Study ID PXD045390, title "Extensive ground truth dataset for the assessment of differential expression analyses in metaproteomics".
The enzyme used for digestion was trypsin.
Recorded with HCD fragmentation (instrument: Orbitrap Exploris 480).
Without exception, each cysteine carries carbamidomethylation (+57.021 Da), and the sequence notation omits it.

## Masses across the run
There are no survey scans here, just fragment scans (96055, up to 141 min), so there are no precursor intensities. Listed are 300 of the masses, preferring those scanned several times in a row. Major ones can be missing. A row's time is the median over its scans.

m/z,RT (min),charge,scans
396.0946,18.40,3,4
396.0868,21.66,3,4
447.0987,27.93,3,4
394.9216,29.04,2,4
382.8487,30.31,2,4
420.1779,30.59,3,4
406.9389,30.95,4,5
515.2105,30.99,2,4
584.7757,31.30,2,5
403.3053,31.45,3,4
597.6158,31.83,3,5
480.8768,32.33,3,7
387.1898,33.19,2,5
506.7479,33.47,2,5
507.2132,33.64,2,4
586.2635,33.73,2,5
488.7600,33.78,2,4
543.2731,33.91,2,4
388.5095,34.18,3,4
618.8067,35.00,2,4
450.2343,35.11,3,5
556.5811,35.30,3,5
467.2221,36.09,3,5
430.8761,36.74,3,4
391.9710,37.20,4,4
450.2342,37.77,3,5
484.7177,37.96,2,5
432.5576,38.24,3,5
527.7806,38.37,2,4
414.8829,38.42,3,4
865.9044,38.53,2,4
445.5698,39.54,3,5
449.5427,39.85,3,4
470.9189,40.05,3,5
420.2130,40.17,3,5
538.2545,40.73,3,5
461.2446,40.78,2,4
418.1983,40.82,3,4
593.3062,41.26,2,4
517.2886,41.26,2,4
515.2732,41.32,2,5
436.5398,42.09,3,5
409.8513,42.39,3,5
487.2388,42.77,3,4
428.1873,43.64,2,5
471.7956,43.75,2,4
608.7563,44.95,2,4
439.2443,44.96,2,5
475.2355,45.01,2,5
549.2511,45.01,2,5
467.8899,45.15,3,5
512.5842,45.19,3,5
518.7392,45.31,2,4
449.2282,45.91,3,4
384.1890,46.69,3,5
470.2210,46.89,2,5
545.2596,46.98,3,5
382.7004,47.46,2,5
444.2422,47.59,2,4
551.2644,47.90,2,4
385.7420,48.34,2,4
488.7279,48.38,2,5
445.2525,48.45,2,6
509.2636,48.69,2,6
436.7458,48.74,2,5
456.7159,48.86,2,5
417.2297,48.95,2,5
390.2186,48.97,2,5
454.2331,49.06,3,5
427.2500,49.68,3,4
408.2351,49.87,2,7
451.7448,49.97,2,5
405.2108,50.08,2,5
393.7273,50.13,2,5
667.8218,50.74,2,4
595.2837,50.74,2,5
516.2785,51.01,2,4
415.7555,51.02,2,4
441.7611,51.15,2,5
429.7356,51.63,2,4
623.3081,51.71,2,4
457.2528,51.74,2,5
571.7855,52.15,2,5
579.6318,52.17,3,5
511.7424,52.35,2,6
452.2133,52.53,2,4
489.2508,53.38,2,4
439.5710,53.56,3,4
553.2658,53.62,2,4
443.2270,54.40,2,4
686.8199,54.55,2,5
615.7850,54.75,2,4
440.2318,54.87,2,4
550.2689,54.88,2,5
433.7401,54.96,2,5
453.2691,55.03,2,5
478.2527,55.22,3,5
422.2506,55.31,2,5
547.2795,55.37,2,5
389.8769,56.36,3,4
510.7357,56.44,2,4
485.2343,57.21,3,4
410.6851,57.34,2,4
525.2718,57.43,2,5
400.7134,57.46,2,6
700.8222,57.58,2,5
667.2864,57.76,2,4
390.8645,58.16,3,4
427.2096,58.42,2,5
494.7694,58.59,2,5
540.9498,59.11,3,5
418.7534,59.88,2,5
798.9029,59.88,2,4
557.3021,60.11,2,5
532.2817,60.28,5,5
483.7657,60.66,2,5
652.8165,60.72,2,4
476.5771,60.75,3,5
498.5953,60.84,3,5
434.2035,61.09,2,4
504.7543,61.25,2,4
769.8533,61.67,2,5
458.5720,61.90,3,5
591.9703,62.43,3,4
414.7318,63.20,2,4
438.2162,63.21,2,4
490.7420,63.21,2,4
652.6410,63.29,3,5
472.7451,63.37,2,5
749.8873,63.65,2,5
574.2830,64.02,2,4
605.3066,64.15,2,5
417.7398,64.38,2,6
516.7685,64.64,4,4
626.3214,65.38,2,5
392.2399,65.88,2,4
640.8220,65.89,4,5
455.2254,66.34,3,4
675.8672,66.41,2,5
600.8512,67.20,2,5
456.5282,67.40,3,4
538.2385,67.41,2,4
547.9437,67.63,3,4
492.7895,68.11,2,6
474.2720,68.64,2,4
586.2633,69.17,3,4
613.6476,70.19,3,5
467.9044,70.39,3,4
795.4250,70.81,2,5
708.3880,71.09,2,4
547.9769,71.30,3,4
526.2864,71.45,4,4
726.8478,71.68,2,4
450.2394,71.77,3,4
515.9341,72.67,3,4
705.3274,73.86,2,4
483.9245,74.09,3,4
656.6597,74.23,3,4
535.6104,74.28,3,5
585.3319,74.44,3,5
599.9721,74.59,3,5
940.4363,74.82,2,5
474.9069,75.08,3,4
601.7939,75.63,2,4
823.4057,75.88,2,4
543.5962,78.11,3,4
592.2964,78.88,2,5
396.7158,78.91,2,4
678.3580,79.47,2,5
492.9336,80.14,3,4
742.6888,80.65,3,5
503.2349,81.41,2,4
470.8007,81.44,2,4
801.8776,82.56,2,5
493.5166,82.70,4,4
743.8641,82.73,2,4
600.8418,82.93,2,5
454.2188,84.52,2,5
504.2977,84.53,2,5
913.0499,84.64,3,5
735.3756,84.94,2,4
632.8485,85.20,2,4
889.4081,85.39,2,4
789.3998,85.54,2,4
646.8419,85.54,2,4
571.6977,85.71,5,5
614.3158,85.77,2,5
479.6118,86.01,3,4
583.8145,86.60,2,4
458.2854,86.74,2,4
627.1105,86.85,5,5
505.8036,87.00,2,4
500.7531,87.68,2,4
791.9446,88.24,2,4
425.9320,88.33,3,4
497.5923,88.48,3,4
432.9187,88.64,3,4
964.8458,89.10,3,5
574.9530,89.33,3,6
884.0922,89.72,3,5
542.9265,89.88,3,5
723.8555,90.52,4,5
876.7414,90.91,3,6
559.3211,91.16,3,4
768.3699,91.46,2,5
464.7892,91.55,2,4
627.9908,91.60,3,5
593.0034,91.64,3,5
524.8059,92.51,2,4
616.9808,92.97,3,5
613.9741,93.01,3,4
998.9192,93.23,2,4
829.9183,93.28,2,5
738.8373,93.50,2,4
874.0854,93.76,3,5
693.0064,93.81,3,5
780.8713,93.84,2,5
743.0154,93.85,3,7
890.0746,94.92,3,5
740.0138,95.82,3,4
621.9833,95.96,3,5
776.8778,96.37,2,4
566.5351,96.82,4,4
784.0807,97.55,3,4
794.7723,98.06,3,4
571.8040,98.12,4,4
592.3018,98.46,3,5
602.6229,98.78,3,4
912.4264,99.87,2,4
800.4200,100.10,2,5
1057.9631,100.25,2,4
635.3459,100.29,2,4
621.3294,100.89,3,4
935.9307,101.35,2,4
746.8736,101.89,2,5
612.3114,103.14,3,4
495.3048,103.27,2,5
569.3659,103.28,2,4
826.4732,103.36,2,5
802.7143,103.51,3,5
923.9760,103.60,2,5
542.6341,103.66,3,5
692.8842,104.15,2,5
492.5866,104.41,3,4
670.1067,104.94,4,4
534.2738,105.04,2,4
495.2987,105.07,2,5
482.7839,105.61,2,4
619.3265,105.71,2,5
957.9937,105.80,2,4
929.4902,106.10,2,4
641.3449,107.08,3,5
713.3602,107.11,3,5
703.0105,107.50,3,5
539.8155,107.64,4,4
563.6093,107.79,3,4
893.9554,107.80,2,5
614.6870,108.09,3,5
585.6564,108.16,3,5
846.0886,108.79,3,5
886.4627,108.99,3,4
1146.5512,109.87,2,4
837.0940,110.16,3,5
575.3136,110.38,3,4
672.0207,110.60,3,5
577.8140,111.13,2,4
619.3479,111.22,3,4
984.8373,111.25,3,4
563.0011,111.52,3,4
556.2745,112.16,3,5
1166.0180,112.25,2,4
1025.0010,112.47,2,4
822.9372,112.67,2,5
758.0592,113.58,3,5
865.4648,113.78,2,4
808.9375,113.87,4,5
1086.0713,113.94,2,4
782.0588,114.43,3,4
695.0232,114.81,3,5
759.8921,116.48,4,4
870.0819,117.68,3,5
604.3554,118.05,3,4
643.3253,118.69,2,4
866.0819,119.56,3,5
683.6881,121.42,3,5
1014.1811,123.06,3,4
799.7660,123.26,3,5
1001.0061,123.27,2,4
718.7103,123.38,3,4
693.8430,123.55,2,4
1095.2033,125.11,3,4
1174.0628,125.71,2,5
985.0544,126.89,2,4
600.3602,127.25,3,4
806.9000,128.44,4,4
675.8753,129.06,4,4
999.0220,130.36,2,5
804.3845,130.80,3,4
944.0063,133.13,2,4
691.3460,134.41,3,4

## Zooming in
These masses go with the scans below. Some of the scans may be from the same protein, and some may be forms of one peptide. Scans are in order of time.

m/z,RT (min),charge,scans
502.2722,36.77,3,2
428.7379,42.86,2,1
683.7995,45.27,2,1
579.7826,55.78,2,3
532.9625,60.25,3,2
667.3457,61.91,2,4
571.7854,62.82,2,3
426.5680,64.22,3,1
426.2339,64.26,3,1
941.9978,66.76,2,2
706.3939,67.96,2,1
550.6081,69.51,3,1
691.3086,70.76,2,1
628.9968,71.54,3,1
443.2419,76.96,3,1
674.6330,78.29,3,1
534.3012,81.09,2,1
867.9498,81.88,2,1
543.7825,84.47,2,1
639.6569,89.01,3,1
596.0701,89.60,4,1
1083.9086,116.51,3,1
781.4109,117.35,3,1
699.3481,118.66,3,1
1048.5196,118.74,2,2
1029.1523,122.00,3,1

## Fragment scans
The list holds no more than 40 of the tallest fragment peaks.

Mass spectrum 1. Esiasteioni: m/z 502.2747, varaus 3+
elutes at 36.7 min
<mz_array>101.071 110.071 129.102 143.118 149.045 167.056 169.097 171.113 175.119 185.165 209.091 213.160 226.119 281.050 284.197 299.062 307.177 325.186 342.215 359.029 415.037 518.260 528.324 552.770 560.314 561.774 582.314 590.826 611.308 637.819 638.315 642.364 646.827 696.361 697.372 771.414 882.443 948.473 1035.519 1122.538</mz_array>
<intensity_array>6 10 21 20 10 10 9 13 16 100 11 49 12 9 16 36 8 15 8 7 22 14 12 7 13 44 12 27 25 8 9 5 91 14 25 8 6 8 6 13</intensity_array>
Fragment ions: 175.119 y1, 560.314 y5, 697.372 y6, 948.473 y9, 518.260 y10++, 1122.538 y11, 561.774 y11++, 611.308 y12++, 646.827 y13++, 696.361 y14++, 213.160 b2, 284.197 b3, 342.215 y3-NH3, 552.770 y11-H2O++, 637.819 y13-H2O++, 638.315 y13-NH3++, 185.165 a2, 143.118 internal-VA-CO, 171.113 internal-VA, 110.071 H immonium
Interpretation: IVAVSSGGHHNSAIR [90%]
From: Probable oxidoreductase (RL1421, Q1MJE4, Rhizobium johnstonii)

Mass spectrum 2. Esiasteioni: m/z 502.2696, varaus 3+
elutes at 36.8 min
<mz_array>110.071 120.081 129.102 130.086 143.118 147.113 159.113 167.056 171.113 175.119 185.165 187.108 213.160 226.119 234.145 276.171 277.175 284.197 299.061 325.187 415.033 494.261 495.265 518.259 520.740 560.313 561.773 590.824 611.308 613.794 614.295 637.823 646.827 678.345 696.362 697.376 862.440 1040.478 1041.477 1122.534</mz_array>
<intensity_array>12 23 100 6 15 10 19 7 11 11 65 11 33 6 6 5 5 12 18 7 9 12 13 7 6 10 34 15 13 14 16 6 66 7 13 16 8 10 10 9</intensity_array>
The same precursor as scan 1 and at about the same time. Shared peaks include scan 1's y5, y6, y10++, y11, y11++, y12++, y13++ and y14++.
Fragment ions: 175.119 y1, 560.313 y5, 697.376 y6, 518.259 y10++, 1122.534 y11, 561.773 y11++, 611.308 y12++, 646.827 y13++, 696.362 y14++, 213.160 b2, 284.197 b3, 637.823 y13-H2O++, 185.165 a2, 143.118 internal-VA-CO, 159.113 internal-VS-CO, 171.113 internal-VA, 187.108 internal-VS, 110.071 H immonium
Interpretation: IVAVSSGGHHNSAIR [99%]
From: Probable oxidoreductase (RL1421, Q1MJE4, Rhizobium johnstonii)

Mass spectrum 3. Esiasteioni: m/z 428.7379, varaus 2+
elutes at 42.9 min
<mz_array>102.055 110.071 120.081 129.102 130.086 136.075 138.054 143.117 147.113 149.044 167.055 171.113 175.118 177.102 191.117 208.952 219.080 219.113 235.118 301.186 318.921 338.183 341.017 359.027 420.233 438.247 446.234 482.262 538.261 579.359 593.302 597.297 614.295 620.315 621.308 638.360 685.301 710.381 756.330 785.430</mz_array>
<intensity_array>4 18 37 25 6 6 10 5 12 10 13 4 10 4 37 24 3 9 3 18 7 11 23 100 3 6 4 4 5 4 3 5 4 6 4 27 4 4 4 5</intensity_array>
Fragment ions: 147.113 y1, 301.186 y3, 438.247 y4, 638.360 y6, 785.430 y7, 219.113 b2, 129.102 y1-H2O, 130.086 y1-NH3, 420.233 y4-H2O, 191.117 a2, 338.183 internal-SLH, 110.071 H immonium, 120.081 F immonium
Interpretation: AFSLHPGK [99%]
From: Probable oxidoreductase (RL1421, Q1MJE4, Rhizobium johnstonii)

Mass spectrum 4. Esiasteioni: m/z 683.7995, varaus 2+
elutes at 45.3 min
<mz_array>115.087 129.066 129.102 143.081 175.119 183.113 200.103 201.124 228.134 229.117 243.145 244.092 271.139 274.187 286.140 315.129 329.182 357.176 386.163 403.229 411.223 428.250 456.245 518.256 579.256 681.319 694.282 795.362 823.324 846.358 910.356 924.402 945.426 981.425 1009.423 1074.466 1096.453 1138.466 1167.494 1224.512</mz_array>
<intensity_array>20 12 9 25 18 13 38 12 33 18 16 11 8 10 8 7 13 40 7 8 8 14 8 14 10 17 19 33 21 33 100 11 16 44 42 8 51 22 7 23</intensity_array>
Fragment ions: 175.119 y1, 274.187 y2, 403.229 y3, 518.256 y4, 681.319 y5, 795.362 y6, 924.402 y7, 981.425 y8, 1096.453 y9, 1167.494 y10, 1224.512 y11, 143.081 b2, 200.103 b3, 271.139 b4, 386.163 b5, 115.087 a2, 243.145 a4, 201.124 internal-EV-CO, 229.117 internal-EV, 244.092 internal-EN, 315.129 internal-AGAD
Interpretation: AAGADGENYDEVR [99%]
From: Probable transcriptional regulatory protein RL3983 (RL3983, Q1MC59, Rhizobium johnstonii) (or a close relative)
Likely interfering peptide: AGVEVSEDEM[Oxidation]QR (2+), giving 129.066 b2, 228.134 b3, 357.176 b4, 456.245 b5, 579.256 y4, 694.282 y5, 823.324 y6, 910.356 y7, 1009.423 y8, 1138.466 y9

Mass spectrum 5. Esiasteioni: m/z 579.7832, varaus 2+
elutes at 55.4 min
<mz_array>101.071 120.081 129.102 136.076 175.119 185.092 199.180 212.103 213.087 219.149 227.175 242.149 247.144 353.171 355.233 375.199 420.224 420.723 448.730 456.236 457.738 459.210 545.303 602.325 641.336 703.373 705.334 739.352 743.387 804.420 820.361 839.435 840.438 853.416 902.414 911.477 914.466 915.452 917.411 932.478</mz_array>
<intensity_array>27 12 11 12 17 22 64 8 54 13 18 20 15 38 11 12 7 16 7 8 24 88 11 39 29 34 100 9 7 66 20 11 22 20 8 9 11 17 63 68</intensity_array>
Fragment ions: 175.119 y1, 705.334 y6, 353.171 y6++, 820.361 y7, 917.411 y8, 459.210 y8++, 242.149 b3, 641.336 y6-CH4SO, 853.416 y8-CH4SO, 101.071 a2
Interpretation: AGLPDPTM[Oxidation]NAR [90%]
From: Probable transcriptional regulatory protein RL3983 (RL3983, Q1MC59, Rhizobium johnstonii)
Likely interfering peptide: LIQTTGGLAER (2+), giving 227.175 b2, 355.233 b3, 375.199 y3, 545.303 y5, 602.325 y6, 703.373 y7, 804.420 y8, 932.478 y9

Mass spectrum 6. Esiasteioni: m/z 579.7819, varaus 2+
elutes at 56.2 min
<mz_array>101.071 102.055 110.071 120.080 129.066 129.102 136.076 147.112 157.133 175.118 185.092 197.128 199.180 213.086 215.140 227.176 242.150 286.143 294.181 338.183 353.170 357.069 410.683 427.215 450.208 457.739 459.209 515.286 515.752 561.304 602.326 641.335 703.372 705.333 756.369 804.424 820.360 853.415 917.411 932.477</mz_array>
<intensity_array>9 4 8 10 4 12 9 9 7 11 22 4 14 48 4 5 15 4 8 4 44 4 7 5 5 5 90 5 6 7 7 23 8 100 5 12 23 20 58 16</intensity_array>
The same precursor as scan 5. Recurring here: that scan's b3, y1, y6, y6++, y7, y8 and y8++.
Fragment ions: 175.118 y1, 705.333 y6, 353.170 y6++, 820.360 y7, 410.683 y7++, 917.411 y8, 459.209 y8++, 515.752 y9++, 129.066 b2, 242.150 b3, 641.335 y6-CH4SO, 853.415 y8-CH4SO, 450.208 y8-H2O++, 101.071 a2, 185.092 internal-PD-CO, 213.086 internal-PD
Interpretation: AGLPDPTM[Oxidation]NAR [99%]
From: Probable transcriptional regulatory protein RL3983 (RL3983, Q1MC59, Rhizobium johnstonii)

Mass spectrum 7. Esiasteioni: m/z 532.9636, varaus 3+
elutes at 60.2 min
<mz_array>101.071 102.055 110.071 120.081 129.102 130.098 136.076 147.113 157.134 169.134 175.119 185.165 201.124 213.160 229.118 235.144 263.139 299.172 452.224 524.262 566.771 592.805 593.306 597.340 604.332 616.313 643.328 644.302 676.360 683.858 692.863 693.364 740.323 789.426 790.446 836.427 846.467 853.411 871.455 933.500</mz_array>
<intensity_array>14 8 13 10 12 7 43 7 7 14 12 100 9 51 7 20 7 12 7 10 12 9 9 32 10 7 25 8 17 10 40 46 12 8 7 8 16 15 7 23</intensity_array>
Fragment ions: 175.119 y1, 676.360 y6, 846.467 y8, 933.500 y9, 592.805 y12++, 643.328 y13++, 692.863 y14++, 213.160 b2, 683.858 y14-H2O++, 185.165 a2, 201.124 internal-VT, 102.055 E immonium, 110.071 H immonium, 593.306 y12++ M+1, 693.364 y14++ M+1
Interpretation: VIVTGGHSGLGLETTR [90%]
From: Probable oxidoreductase (RL1421, Q1MJE4, Rhizobium johnstonii)

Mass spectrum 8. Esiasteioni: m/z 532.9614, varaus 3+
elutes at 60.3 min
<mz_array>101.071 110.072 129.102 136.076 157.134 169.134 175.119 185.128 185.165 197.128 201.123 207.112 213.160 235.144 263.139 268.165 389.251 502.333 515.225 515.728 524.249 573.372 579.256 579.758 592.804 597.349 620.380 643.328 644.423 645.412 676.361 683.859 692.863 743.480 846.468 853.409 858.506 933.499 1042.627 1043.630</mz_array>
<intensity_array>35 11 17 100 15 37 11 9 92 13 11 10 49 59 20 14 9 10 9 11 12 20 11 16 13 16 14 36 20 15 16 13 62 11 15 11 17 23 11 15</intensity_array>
The same precursor as scan 7 and at about the same time. Recurring here: scan 7's b2, y1, y6, y8, y9, y12++, y13++ and y14++.
Fragment ions: 175.119 y1, 676.361 y6, 846.468 y8, 933.499 y9, 592.804 y12++, 643.328 y13++, 692.863 y14++, 213.160 b2, 683.859 y14-H2O++, 185.165 a2, 110.072 H immonium
Interpretation: VIVTGGHSGLGLETTR [90%]
From: Probable oxidoreductase (RL1421, Q1MJE4, Rhizobium johnstonii)
Likely interfering peptide: VYAGSNHPHEAQQPVALDVAALNKK (5+), giving 263.139 b2, 389.251 y3, 502.333 y4, 573.372 y5, 743.480 y7, 858.506 y8, 1042.627 y10

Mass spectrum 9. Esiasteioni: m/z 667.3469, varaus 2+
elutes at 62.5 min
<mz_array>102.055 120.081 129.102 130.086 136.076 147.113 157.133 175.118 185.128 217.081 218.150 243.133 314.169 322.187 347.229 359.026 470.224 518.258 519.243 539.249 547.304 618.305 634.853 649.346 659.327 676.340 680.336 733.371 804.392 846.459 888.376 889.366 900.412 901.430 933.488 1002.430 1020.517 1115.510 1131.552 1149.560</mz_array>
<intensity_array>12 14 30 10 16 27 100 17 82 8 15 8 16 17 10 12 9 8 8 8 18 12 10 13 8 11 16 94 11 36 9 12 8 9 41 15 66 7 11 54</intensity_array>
Fragment ions: 147.113 y1, 347.229 y3, 547.304 y5, 733.371 y7, 846.459 y8, 933.488 y9, 1020.517 y10, 1149.560 y11, 185.128 b2, 314.169 b3, 129.102 y1-H2O, 130.086 y1-NH3, 659.327 y6-NH3, 1131.552 y11-H2O, 470.224 b5-H2O, 157.133 a2, 217.081 internal-ES, 243.133 internal-LE, 102.055 E immonium
Interpretation: ALESSLGEAETVK [99%]
From: Probable transcriptional regulatory protein RL3983 (RL3983, Q1MC59, Rhizobium johnstonii)

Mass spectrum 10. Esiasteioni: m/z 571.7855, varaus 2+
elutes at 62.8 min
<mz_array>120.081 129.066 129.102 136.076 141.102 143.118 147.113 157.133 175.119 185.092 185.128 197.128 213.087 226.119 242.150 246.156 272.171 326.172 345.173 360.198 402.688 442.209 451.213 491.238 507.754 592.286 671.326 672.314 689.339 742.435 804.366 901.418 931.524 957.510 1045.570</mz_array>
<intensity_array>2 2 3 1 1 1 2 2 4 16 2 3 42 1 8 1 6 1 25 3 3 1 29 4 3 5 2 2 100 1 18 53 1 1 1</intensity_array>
Compared with scan 6, this peptide measures about 15.99 Da lighter. Recurring here: that scan's b2, b3 and y1. Shifted by that mass, divided by the ion's charge: scan 6's y6 to 689.339, y6++ to 345.173, y7 to 804.366, y7++ to 402.688, y8 to 901.418.
Fragment ions: 175.119 y1, 246.156 y2, 360.198 y3, 491.238 y4, 592.286 y5, 689.339 y6, 345.173 y6++, 804.366 y7, 402.688 y7++, 901.418 y8, 451.213 y8++, 507.754 y9++, 129.066 b2, 242.150 b3, 671.326 y6-H2O, 672.314 y6-NH3, 442.209 y8-H2O++, 185.092 internal-PD-CO, 213.087 internal-PD, 326.172 internal-LPD
Interpretation: AGLPDPTMNAR [99%]
From: Probable transcriptional regulatory protein RL3983 (RL3983, Q1MC59, Rhizobium johnstonii)

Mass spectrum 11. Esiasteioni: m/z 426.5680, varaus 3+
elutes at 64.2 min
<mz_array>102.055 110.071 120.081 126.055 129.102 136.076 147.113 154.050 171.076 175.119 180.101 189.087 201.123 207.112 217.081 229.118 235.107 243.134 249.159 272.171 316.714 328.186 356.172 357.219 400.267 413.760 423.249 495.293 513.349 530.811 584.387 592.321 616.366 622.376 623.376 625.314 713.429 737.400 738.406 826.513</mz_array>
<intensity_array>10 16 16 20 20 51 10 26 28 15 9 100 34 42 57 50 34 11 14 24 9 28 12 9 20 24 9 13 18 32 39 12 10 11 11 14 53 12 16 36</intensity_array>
Fragment ions: 175.119 y1, 272.171 y2, 400.267 y3, 513.349 y4, 584.387 y5, 713.429 y6, 357.219 y6++, 826.513 y7, 413.760 y7++, 495.293 y8++, 530.811 y9++, 217.081 b2, 189.087 a2, 207.112 internal-AY-CO, 235.107 internal-AY, 243.134 internal-LE, 102.055 E immonium, 136.076 Y immonium
Interpretation: SEAYLEALKPR picked at isotope +1 [99%]
From: Transmembrane component of ABC transporter (RL4607, Q1MAE8, Rhizobium johnstonii)

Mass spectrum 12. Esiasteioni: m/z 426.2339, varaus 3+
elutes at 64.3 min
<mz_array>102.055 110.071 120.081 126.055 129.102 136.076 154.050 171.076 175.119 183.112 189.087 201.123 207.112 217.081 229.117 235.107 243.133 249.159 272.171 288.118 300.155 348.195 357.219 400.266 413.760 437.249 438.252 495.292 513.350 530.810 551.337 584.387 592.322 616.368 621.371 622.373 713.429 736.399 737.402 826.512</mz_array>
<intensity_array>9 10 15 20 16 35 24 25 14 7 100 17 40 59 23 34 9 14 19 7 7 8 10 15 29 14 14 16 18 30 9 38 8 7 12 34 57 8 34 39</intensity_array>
Fragment ions: 175.119 y1, 272.171 y2, 400.266 y3, 513.350 y4, 584.387 y5, 713.429 y6, 357.219 y6++, 826.512 y7, 413.760 y7++, 495.292 y8++, 530.810 y9++, 217.081 b2, 288.118 b3, 189.087 a2, 207.112 internal-AY-CO, 235.107 internal-AY, 243.133 internal-LE, 102.055 E immonium, 136.076 Y immonium
Interpretation: SEAYLEALKPR [99%]
From: Transmembrane component of ABC transporter (RL4607, Q1MAE8, Rhizobium johnstonii)
Likely interfering peptide: LDAIVYR (2+), giving 229.117 b2, 300.155 b3, 437.249 y3, 621.371 y5, 736.399 y6

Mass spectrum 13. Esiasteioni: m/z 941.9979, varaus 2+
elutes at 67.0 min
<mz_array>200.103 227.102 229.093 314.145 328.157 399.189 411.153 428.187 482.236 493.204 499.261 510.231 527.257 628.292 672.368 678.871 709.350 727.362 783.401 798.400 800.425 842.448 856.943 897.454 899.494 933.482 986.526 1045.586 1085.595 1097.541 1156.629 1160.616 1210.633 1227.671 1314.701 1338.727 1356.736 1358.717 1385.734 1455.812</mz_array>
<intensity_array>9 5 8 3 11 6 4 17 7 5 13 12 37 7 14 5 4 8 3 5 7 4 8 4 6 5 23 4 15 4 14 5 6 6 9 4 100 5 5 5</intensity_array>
Fragment ions: 1045.586 y9, 1160.616 y10, 1356.736 y12, 678.871 y12++, 1455.812 y13, 842.448 y15++, 200.103 b2, 314.145 b3, 428.187 b4, 527.257 b5, 1338.727 y12-H2O, 510.231 b5-NH3, 499.261 a5, 933.482 prec-NH3++, 229.093 internal-NN
Interpretation: AQNNVPVDEEKAQSLLK [90%]
From: Probable transcriptional regulatory protein RL3983 (RL3983, Q1MC59, Rhizobium johnstonii)
Likely interfering peptide: AVPETASAAVSVQPAAASGAK (2+), giving 672.368 y8, 727.362 b8, 798.400 b9, 800.425 y9, 899.494 y10, 986.526 y11, 1085.595 y12, 1156.629 y13, 1227.671 y14, 1314.701 y15, 1385.734 y16

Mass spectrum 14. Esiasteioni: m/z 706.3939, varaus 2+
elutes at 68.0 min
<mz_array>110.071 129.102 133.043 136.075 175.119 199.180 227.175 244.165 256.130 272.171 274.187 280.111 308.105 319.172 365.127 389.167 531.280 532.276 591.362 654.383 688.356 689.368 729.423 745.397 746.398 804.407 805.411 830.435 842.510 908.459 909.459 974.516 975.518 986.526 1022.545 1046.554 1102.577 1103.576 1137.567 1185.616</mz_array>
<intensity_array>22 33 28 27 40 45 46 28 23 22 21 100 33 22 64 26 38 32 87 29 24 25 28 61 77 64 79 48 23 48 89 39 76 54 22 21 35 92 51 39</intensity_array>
Fragment ions: no assignments
Interpretation: unidentified
A peptide near this m/z would explain some peaks: CFGAGIVSSPSEAK (2+), giving 308.105 b2, 365.127 b3, 531.280 y5, 804.407 y8, 974.516 y10, 1102.577 y12

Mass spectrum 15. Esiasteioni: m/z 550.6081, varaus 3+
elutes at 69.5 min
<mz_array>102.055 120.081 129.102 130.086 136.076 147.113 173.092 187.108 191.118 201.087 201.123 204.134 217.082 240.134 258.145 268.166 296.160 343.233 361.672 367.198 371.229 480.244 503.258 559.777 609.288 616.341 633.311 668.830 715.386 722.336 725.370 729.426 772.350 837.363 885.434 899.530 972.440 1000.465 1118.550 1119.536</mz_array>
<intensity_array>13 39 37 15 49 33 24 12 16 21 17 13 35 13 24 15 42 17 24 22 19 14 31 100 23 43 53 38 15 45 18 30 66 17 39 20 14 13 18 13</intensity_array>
Fragment ions: 147.113 y1, 1118.550 y9, 559.777 y9++, 633.311 y10++, 668.830 y11++, 725.370 y12++, 201.087 b2, 129.102 y1-H2O, 130.086 y1-NH3, 258.145 y2-H2O, 296.160 b3-H2O, 367.198 b4-H2O, 102.055 a1, 173.092 a2, 120.081 F immonium, 136.076 Y immonium
Interpretation: EALAFPERPEAYEK [90%]
From: Transmembrane component of ABC transporter (RL4607, Q1MAE8, Rhizobium johnstonii)
Likely interfering peptide: LSGLIIGQNGK (2+), giving 201.123 b2, 204.134 y2, 371.229 b4, 503.258 y5, 616.341 y6, 729.426 y7, 899.530 y9

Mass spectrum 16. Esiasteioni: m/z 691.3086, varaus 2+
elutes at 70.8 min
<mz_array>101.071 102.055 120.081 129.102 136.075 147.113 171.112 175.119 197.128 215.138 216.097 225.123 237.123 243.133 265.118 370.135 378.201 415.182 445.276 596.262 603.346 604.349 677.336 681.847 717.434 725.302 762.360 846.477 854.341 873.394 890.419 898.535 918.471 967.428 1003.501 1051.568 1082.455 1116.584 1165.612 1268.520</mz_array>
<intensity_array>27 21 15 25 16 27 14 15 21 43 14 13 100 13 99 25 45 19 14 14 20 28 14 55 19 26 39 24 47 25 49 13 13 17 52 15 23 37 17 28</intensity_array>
Fragment ions: 175.119 y1, 596.262 y5, 725.302 y6, 854.341 y7, 967.428 y8, 1082.455 y9, 1268.520 y11, 171.112 b2, 415.182 b4, 102.055 E immonium, 120.081 F immonium
Interpretation: IGEDIEECGGFR [99%]
From: Transmembrane component of ABC transporter (RL4607, Q1MAE8, Rhizobium johnstonii)
Likely interfering peptide: TYLLQDSDGQIK (2+), giving 147.113 y1, 265.118 b2, 378.201 b3, 445.276 y4, 762.360 y7, 890.419 y8, 1003.501 y9, 1116.584 y10

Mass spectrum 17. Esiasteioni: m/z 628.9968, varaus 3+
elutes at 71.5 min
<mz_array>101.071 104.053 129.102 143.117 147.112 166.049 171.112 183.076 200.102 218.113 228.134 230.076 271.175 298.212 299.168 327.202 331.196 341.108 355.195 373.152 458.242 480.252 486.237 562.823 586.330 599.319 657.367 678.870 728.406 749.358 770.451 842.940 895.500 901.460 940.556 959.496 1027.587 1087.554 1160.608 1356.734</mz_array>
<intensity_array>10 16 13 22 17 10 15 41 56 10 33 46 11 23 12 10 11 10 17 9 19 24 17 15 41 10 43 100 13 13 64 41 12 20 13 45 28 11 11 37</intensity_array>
Fragment ions: 147.112 y1, 1160.608 y10, 1356.734 y12, 678.870 y12++, 728.406 y13++, 842.940 y15++, 200.102 b2, 129.102 y1-H2O, 183.076 b2-NH3, 101.071 Q immonium
Interpretation: AQNN[Deamidated]VPVDEEKAQSLLK picked at isotope +1 [45%] / AQN[Deamidated]NVPVDEEKAQSLLK picked at isotope +1 [45%]
From: Probable transcriptional regulatory protein RL3983 (RL3983, Q1MC59, Rhizobium johnstonii)

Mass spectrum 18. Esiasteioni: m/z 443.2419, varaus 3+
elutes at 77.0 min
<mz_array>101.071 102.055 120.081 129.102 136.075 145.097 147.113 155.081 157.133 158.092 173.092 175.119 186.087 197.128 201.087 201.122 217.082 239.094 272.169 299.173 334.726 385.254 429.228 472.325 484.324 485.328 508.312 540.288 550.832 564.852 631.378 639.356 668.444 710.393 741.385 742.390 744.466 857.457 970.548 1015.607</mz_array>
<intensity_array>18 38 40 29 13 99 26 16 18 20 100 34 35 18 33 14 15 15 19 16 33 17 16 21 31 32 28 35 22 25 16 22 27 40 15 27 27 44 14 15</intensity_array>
Fragment ions: 175.119 y1, 540.288 y4, 639.356 y5, 710.393 y6, 857.457 y7, 970.548 y8, 173.092 b2, 158.092 y1-NH3, 155.081 b2-H2O, 145.097 a2, 186.087 internal-AN, 299.173 internal-NAL, 120.081 F immonium
Interpretation: TANALFAVHLDR [99%]
From: Probable oxidoreductase (RL1421, Q1MJE4, Rhizobium johnstonii)

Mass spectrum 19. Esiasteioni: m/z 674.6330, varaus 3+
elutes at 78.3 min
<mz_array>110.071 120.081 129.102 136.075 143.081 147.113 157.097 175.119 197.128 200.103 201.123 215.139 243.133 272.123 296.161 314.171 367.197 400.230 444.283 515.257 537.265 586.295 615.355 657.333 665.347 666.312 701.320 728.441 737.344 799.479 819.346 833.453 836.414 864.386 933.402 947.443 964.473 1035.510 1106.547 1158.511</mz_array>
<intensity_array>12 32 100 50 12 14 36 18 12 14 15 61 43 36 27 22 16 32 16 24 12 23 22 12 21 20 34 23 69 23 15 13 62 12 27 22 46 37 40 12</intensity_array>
Fragment ions: 175.119 y1, 400.230 y4, 515.257 y5, 586.295 y6, 701.320 y7, 864.386 y8, 819.346 y15++, 933.402 y17++, 157.097 b2, 272.123 b3, 1158.511 b11, 367.197 b4-H2O, 129.102 a2, 197.128 internal-LT-H2O, 215.139 internal-LT, 110.071 H immonium, 120.081 F immonium, 136.075 Y immonium
Interpretation: GVDLTSAHDDFYDADGAPR [99%]
From: Type II toxin-antitoxin system prevent-host-death family antitoxin (pRL100008, Q1M8B8, Rhizobium johnstonii)
Likely interfering peptide: ELAAQVAENFEK (2+), giving 147.113 y1, 243.133 b2, 314.171 b3, 537.265 y4, 666.312 y5, 737.344 y6, 836.414 y7, 964.473 y8, 1035.510 y9, 1106.547 y10

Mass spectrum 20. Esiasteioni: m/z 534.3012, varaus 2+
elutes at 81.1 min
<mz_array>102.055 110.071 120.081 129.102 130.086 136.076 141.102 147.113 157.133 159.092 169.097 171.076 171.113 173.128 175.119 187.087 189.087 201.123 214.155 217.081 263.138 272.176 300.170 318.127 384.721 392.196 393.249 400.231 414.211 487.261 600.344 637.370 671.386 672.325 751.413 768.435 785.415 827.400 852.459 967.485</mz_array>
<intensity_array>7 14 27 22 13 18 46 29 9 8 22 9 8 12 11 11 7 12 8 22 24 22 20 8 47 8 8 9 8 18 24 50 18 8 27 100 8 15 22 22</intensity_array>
Fragment ions: 175.119 y1, 400.231 y4, 487.261 y5, 600.344 y6, 671.386 y7, 768.435 y8, 384.721 y8++, 300.170 b2, 751.413 y8-NH3, 272.176 a2, 159.092 W immonium
Interpretation: LWPAISPGAR [95%]
From: Probable oxidoreductase (RL1421, Q1MJE4, Rhizobium johnstonii)
Likely interfering peptide: TDTNPFFVK (2+), giving 147.113 y1, 217.081 b2, 318.127 b3, 393.249 y3, 637.370 y5, 852.459 y7, 967.485 y8

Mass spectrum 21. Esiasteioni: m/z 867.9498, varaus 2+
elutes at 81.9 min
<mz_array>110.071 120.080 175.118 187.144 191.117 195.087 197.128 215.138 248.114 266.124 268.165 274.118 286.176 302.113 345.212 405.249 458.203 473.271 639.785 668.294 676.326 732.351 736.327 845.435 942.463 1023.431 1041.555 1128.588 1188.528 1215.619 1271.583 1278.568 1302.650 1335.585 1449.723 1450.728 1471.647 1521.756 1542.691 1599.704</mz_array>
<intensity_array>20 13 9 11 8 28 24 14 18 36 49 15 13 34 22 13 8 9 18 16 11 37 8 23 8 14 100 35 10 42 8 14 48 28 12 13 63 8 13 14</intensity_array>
Fragment ions: 345.212 y3, 473.271 y4, 732.351 y7, 845.435 y8, 1041.555 y10, 1128.588 y11, 1215.619 y12, 1302.650 y13, 1449.723 y14, 215.138 b2, 286.176 b3, 197.128 b2-H2O, 268.165 b3-H2O, 676.326 b7-H2O, 187.144 a2, 120.080 F immonium, 1450.728 y14 M+1
Interpretation: LTAFSSSPVLGSDQPTK [99%]
From: Type II toxin-antitoxin system prevent-host-death family antitoxin (pRL100008, Q1M8B8, Rhizobium johnstonii)
Likely interfering peptide: HGAPADMDEYQSFLR (2+), giving 175.118 y1, 195.087 b2, 266.124 b3, 942.463 y7, 1188.528 y9, 1471.647 y12, 1542.691 y13, 1599.704 y14

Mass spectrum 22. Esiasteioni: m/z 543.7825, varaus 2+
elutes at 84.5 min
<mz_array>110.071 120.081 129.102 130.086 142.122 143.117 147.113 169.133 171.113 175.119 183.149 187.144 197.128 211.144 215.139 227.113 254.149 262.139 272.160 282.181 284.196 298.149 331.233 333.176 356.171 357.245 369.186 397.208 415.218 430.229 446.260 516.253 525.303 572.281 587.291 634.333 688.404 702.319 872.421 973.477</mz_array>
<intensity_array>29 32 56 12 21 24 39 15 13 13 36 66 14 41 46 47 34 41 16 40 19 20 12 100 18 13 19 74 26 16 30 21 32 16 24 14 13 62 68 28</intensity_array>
Fragment ions: 227.113 y2, 298.149 y3, 369.186 y4, 516.253 y5, 587.291 y6, 702.319 y7, 872.421 y9, 973.477 y10, 215.139 b2, 272.160 b3, 197.128 b2-H2O, 254.149 b3-H2O, 187.144 a2, 143.117 internal-GI-CO, 171.113 internal-GI, 110.071 H immonium, 120.081 F immonium
Interpretation: LTGIDAFAAHA [99%]
From: Probable oxidoreductase (RL1421, Q1MJE4, Rhizobium johnstonii)

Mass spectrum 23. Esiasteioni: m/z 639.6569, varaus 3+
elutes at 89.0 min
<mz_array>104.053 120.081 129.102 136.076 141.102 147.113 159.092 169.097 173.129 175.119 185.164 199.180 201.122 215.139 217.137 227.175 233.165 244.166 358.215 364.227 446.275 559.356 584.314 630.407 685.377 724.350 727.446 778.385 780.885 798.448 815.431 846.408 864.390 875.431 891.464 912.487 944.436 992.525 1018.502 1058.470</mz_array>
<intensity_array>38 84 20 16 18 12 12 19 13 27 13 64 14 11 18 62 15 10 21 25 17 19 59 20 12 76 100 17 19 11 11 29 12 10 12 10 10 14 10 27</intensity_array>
Fragment ions: 175.119 y1, 446.275 y4, 559.356 y5, 727.446 y7, 364.227 y7++, 944.436 b8, 1058.470 b9, 104.053 M immonium, 120.081 F immonium
Interpretation: FTLMHANENMPAITVAR picked at isotope +1 [90%]
From: Transmembrane component of ABC transporter (RL4607, Q1MAE8, Rhizobium johnstonii)

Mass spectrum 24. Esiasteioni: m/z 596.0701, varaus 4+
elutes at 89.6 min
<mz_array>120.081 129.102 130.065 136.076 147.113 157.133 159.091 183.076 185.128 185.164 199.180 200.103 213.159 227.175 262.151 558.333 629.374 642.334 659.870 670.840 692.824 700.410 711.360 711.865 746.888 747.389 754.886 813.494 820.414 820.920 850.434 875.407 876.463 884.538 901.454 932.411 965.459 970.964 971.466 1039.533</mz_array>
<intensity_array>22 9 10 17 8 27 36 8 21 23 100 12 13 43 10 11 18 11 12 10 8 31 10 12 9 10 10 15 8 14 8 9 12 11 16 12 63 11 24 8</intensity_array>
Fragment ions: 147.113 y1, 558.333 y5, 629.374 y6, 700.410 y7, 813.494 y8, 884.538 y9, 185.128 b2, 129.102 y1-H2O, 157.133 a2, 159.091 W immonium
Interpretation: IAEAGRPSSLDDVWAIAATGRPK [90%]
From: Type II toxin-antitoxin system prevent-host-death family antitoxin (pRL100008, Q1M8B8, Rhizobium johnstonii)

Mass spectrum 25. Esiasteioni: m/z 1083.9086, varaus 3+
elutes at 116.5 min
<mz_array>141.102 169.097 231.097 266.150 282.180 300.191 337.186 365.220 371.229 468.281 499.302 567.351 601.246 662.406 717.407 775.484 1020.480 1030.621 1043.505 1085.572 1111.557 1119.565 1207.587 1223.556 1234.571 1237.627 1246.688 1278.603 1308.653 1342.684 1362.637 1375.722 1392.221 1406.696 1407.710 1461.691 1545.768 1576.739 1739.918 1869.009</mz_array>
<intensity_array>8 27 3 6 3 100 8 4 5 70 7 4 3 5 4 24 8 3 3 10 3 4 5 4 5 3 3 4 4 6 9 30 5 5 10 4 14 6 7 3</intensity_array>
Fragment ions: 300.191 y3, 371.229 y4, 468.281 y5, 567.351 y6, 662.406 b6, 775.484 b7, 1030.621 b10, 1246.688 b12, 1375.722 b13, 1739.918 b17, 282.180 y3-H2O, 1119.565 b23-NH3++, 141.102 internal-PA-CO, 169.097 internal-PA, 266.150 internal-PPA, 337.186 internal-PAPA, 365.220 internal-PPAV, 601.246 internal-PSASEE
Interpretation: VLHLQALPSASEEPPAVQTGASASAGAAAVPAPAL [90%]
From: Transmembrane component of ABC transporter (RL4607, Q1MAE8, Rhizobium johnstonii)

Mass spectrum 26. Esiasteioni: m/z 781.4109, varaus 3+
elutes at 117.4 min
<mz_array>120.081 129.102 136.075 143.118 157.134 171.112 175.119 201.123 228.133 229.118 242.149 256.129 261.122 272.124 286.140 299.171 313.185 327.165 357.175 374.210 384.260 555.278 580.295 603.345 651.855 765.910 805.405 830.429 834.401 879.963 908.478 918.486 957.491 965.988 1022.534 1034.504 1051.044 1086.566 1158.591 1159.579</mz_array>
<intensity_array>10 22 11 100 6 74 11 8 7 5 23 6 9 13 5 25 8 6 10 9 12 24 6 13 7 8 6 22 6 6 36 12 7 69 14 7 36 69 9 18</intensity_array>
Fragment ions: 175.119 y1, 603.345 y5, 805.405 y7, 918.486 y8, 651.855 y11++, 765.910 y13++, 830.429 y14++, 879.963 y15++, 908.478 y16++, 965.988 y17++, 1022.534 y18++, 1051.044 y19++, 1086.566 y20++, 171.112 b2, 242.149 b3, 299.171 b4, 143.118 a2, 201.123 internal-LS, 228.133 internal-VAG, 229.118 internal-ID, 272.124 internal-DGV, 286.140 internal-GID, 357.175 internal-AGID
Interpretation: AVAGIDGVEIDRLDLSDLESVR [99%]
From: Probable oxidoreductase (RL1421, Q1MJE4, Rhizobium johnstonii)

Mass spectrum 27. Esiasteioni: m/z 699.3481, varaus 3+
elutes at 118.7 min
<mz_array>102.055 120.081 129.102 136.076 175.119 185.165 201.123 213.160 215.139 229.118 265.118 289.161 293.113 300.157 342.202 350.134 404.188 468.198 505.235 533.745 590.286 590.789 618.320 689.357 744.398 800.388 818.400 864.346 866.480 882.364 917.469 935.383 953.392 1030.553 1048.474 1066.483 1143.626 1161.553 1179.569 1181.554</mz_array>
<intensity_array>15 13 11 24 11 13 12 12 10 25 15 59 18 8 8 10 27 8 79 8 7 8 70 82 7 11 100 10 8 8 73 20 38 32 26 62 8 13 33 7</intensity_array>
Fragment ions: 175.119 y1, 289.161 y2, 404.188 y3, 505.235 y4, 618.320 y5, 689.357 y6, 818.400 y7, 917.469 y8, 1030.553 y9, 1143.626 y10, 293.113 b2, 350.134 b3, 882.364 b9, 953.392 b10, 1066.483 b11, 1179.569 b12, 800.388 y7-H2O, 864.346 b9-H2O, 935.383 b10-H2O, 1048.474 b11-H2O, 1161.553 b12-H2O, 265.118 a2, 185.165 internal-IV-CO, 201.123 internal-VE-CO, 213.160 internal-IV, 215.139 internal-LT, 229.118 internal-VE, 300.157 internal-VEA, 342.202 internal-IVE, 102.055 E immonium, 136.076 Y immonium
Interpretation: YEGYGPGGTAIIVEALTDNR [99%]
From: Probable transcriptional regulatory protein RL3983 (RL3983, Q1MC59, Rhizobium johnstonii) (or a close relative)

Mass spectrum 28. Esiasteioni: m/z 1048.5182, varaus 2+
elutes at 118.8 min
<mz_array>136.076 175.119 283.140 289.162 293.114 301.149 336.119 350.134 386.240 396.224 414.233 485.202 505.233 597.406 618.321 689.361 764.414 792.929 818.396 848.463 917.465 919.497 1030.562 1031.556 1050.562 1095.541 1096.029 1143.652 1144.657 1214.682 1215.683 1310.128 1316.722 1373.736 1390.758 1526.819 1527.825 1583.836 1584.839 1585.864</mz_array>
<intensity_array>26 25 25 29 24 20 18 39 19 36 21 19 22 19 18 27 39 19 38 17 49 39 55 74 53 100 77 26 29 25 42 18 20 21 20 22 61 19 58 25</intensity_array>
Same neutral mass as scan 27, at another charge and at about the same time. The peaks in common include that scan's y1, y2, y4, y5, y6, y7, y8 and y9.
Fragment ions: 175.119 y1, 289.162 y2, 505.233 y4, 618.321 y5, 689.361 y6, 818.396 y7, 917.465 y8, 1030.562 y9, 1143.652 y10, 1214.682 y11, 1526.819 y15, 1583.836 y16, 293.114 b2, 350.134 b3, 136.076 Y immonium, 1144.657 y10 M+1
Interpretation: YEGYGPGGTAIIVEALTDNR [99%]
From: Probable transcriptional regulatory protein RL3983 (RL3983, Q1MC59, Rhizobium johnstonii) (or a close relative)

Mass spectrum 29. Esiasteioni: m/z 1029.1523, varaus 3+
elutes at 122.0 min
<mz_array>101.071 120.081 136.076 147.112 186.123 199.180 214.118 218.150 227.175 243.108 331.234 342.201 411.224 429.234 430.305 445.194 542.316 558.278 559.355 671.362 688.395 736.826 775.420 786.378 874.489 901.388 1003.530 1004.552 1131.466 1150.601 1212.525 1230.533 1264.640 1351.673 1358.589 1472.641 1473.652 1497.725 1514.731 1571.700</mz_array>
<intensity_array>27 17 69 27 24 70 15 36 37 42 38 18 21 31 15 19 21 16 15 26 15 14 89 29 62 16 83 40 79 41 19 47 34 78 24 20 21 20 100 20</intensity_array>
Fragment ions: 147.112 y1, 218.150 y2, 331.234 y3, 430.305 y4, 688.395 y6, 775.420 y7, 874.489 y8, 1003.530 y9, 1150.601 y10, 1264.640 y11, 1351.673 y12, 1514.731 y13, 227.175 b2, 342.201 b3, 429.234 b4, 542.316 b5, 671.362 b6, 786.378 b7, 1131.466 b10, 1230.533 b11, 1358.589 b12, 1472.641 b13, 1571.700 b14, 1497.725 y13-NH3, 411.224 b4-H2O, 1212.525 b11-H2O, 199.180 a2, 186.123 internal-NV-CO, 214.118 internal-NV, 243.108 internal-QN, 445.194 internal-DSLE, 101.071 Q immonium, 120.081 F immonium, 136.076 Y immonium, 1473.652 b13 M+1
Interpretation: LIDSLEDDDDVQNVYSNFEVSEEVLAK [99%]
From: Probable transcriptional regulatory protein RL3983 (RL3983, Q1MC59, Rhizobium johnstonii) (or a close relative)

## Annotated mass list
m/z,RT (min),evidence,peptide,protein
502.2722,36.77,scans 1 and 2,IVAVSSGGHHNSAIR,Probable oxidoreductase (Q1MJE4)
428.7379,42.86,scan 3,AFSLHPGK,Probable oxidoreductase (Q1MJE4)
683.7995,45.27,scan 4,AAGADGENYDEVR,RL3983 (or a close relative)
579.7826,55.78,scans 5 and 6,AGLPDPTM[Oxidation]NAR,RL3983
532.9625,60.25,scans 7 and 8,VIVTGGHSGLGLETTR,Probable oxidoreductase (Q1MJE4)
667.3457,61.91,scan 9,ALESSLGEAETVK,RL3983
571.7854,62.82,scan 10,AGLPDPTMNAR,RL3983
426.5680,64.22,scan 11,SEAYLEALKPR picked at isotope +1,Transmembrane component of ABC transporter (Q1MAE8)
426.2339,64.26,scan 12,SEAYLEALKPR,Transmembrane component of ABC transporter (Q1MAE8)
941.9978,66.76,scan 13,AQNNVPVDEEKAQSLLK,RL3983
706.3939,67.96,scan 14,no label,-
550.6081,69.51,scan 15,EALAFPERPEAYEK,Transmembrane component of ABC transporter (Q1MAE8)
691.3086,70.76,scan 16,IGEDIEECGGFR,Transmembrane component of ABC transporter (Q1MAE8)
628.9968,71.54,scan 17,AQNN[Deamidated]VPVDEEKAQSLLK picked at isotope +1 (uncertain),RL3983
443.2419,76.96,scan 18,TANALFAVHLDR,Probable oxidoreductase (Q1MJE4)
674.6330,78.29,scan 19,GVDLTSAHDDFYDADGAPR,Type II toxin-antitoxin system prevent-host-death family antitoxin (Q1M8B8)
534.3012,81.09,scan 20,LWPAISPGAR,Probable oxidoreductase (Q1MJE4)
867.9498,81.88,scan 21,LTAFSSSPVLGSDQPTK,Type II toxin-antitoxin system prevent-host-death family antitoxin (Q1M8B8)
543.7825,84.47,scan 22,LTGIDAFAAHA,Probable oxidoreductase (Q1MJE4)
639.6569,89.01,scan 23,FTLMHANENMPAITVAR picked at isotope +1,Transmembrane component of ABC transporter (Q1MAE8)
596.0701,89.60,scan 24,IAEAGRPSSLDDVWAIAATGRPK,Type II toxin-antitoxin system prevent-host-death family antitoxin (Q1M8B8)
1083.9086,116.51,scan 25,VLHLQALPSASEEPPAVQTGASASAGAAAVPAPAL,Transmembrane component of ABC transporter (Q1MAE8)
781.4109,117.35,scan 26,AVAGIDGVEIDRLDLSDLESVR,Probable oxidoreductase (Q1MJE4)
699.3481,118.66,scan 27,YEGYGPGGTAIIVEALTDNR,RL3983 (or a close relative)
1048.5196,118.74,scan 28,YEGYGPGGTAIIVEALTDNR,RL3983 (or a close relative)
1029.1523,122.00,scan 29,LIDSLEDDDDVQNVYSNFEVSEEVLAK,RL3983 (or a close relative)

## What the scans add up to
- Scans 1, 2, 3, 7, 8, 18, 20, 22 and 26: 7 peptides of Probable oxidoreductase (RL1421, Q1MJE4, Rhizobium johnstonii). These scans cover residues 32-47, 69-90, 142-166, 187-198, 207-214 and 309-319 of its 319 residues.
- Scans 4, 5, 6, 9, 10, 13, 17, 27, 28 and 29: 6 peptides of Probable transcriptional regulatory protein RL3983 (RL3983, Q1MC59, Rhizobium johnstonii). These scans cover residues 38-48, 73-105, 185-197 and 202-245 of its 248 residues. 3 of the peptides could also come from a close relative.
- Scans 11, 12, 15, 16, 23 and 25: 5 peptides of Transmembrane component of ABC transporter (RL4607, Q1MAE8, Rhizobium johnstonii). These scans cover residues 255-271, 409-420, 486-499 and 584-629 of its 629 residues.
- Scans 19, 21 and 24: 3 peptides of Type II toxin-antitoxin system prevent-host-death family antitoxin (pRL100008, Q1M8B8, Rhizobium johnstonii). These scans cover residues 38-54 and 68-109 of its 109 residues.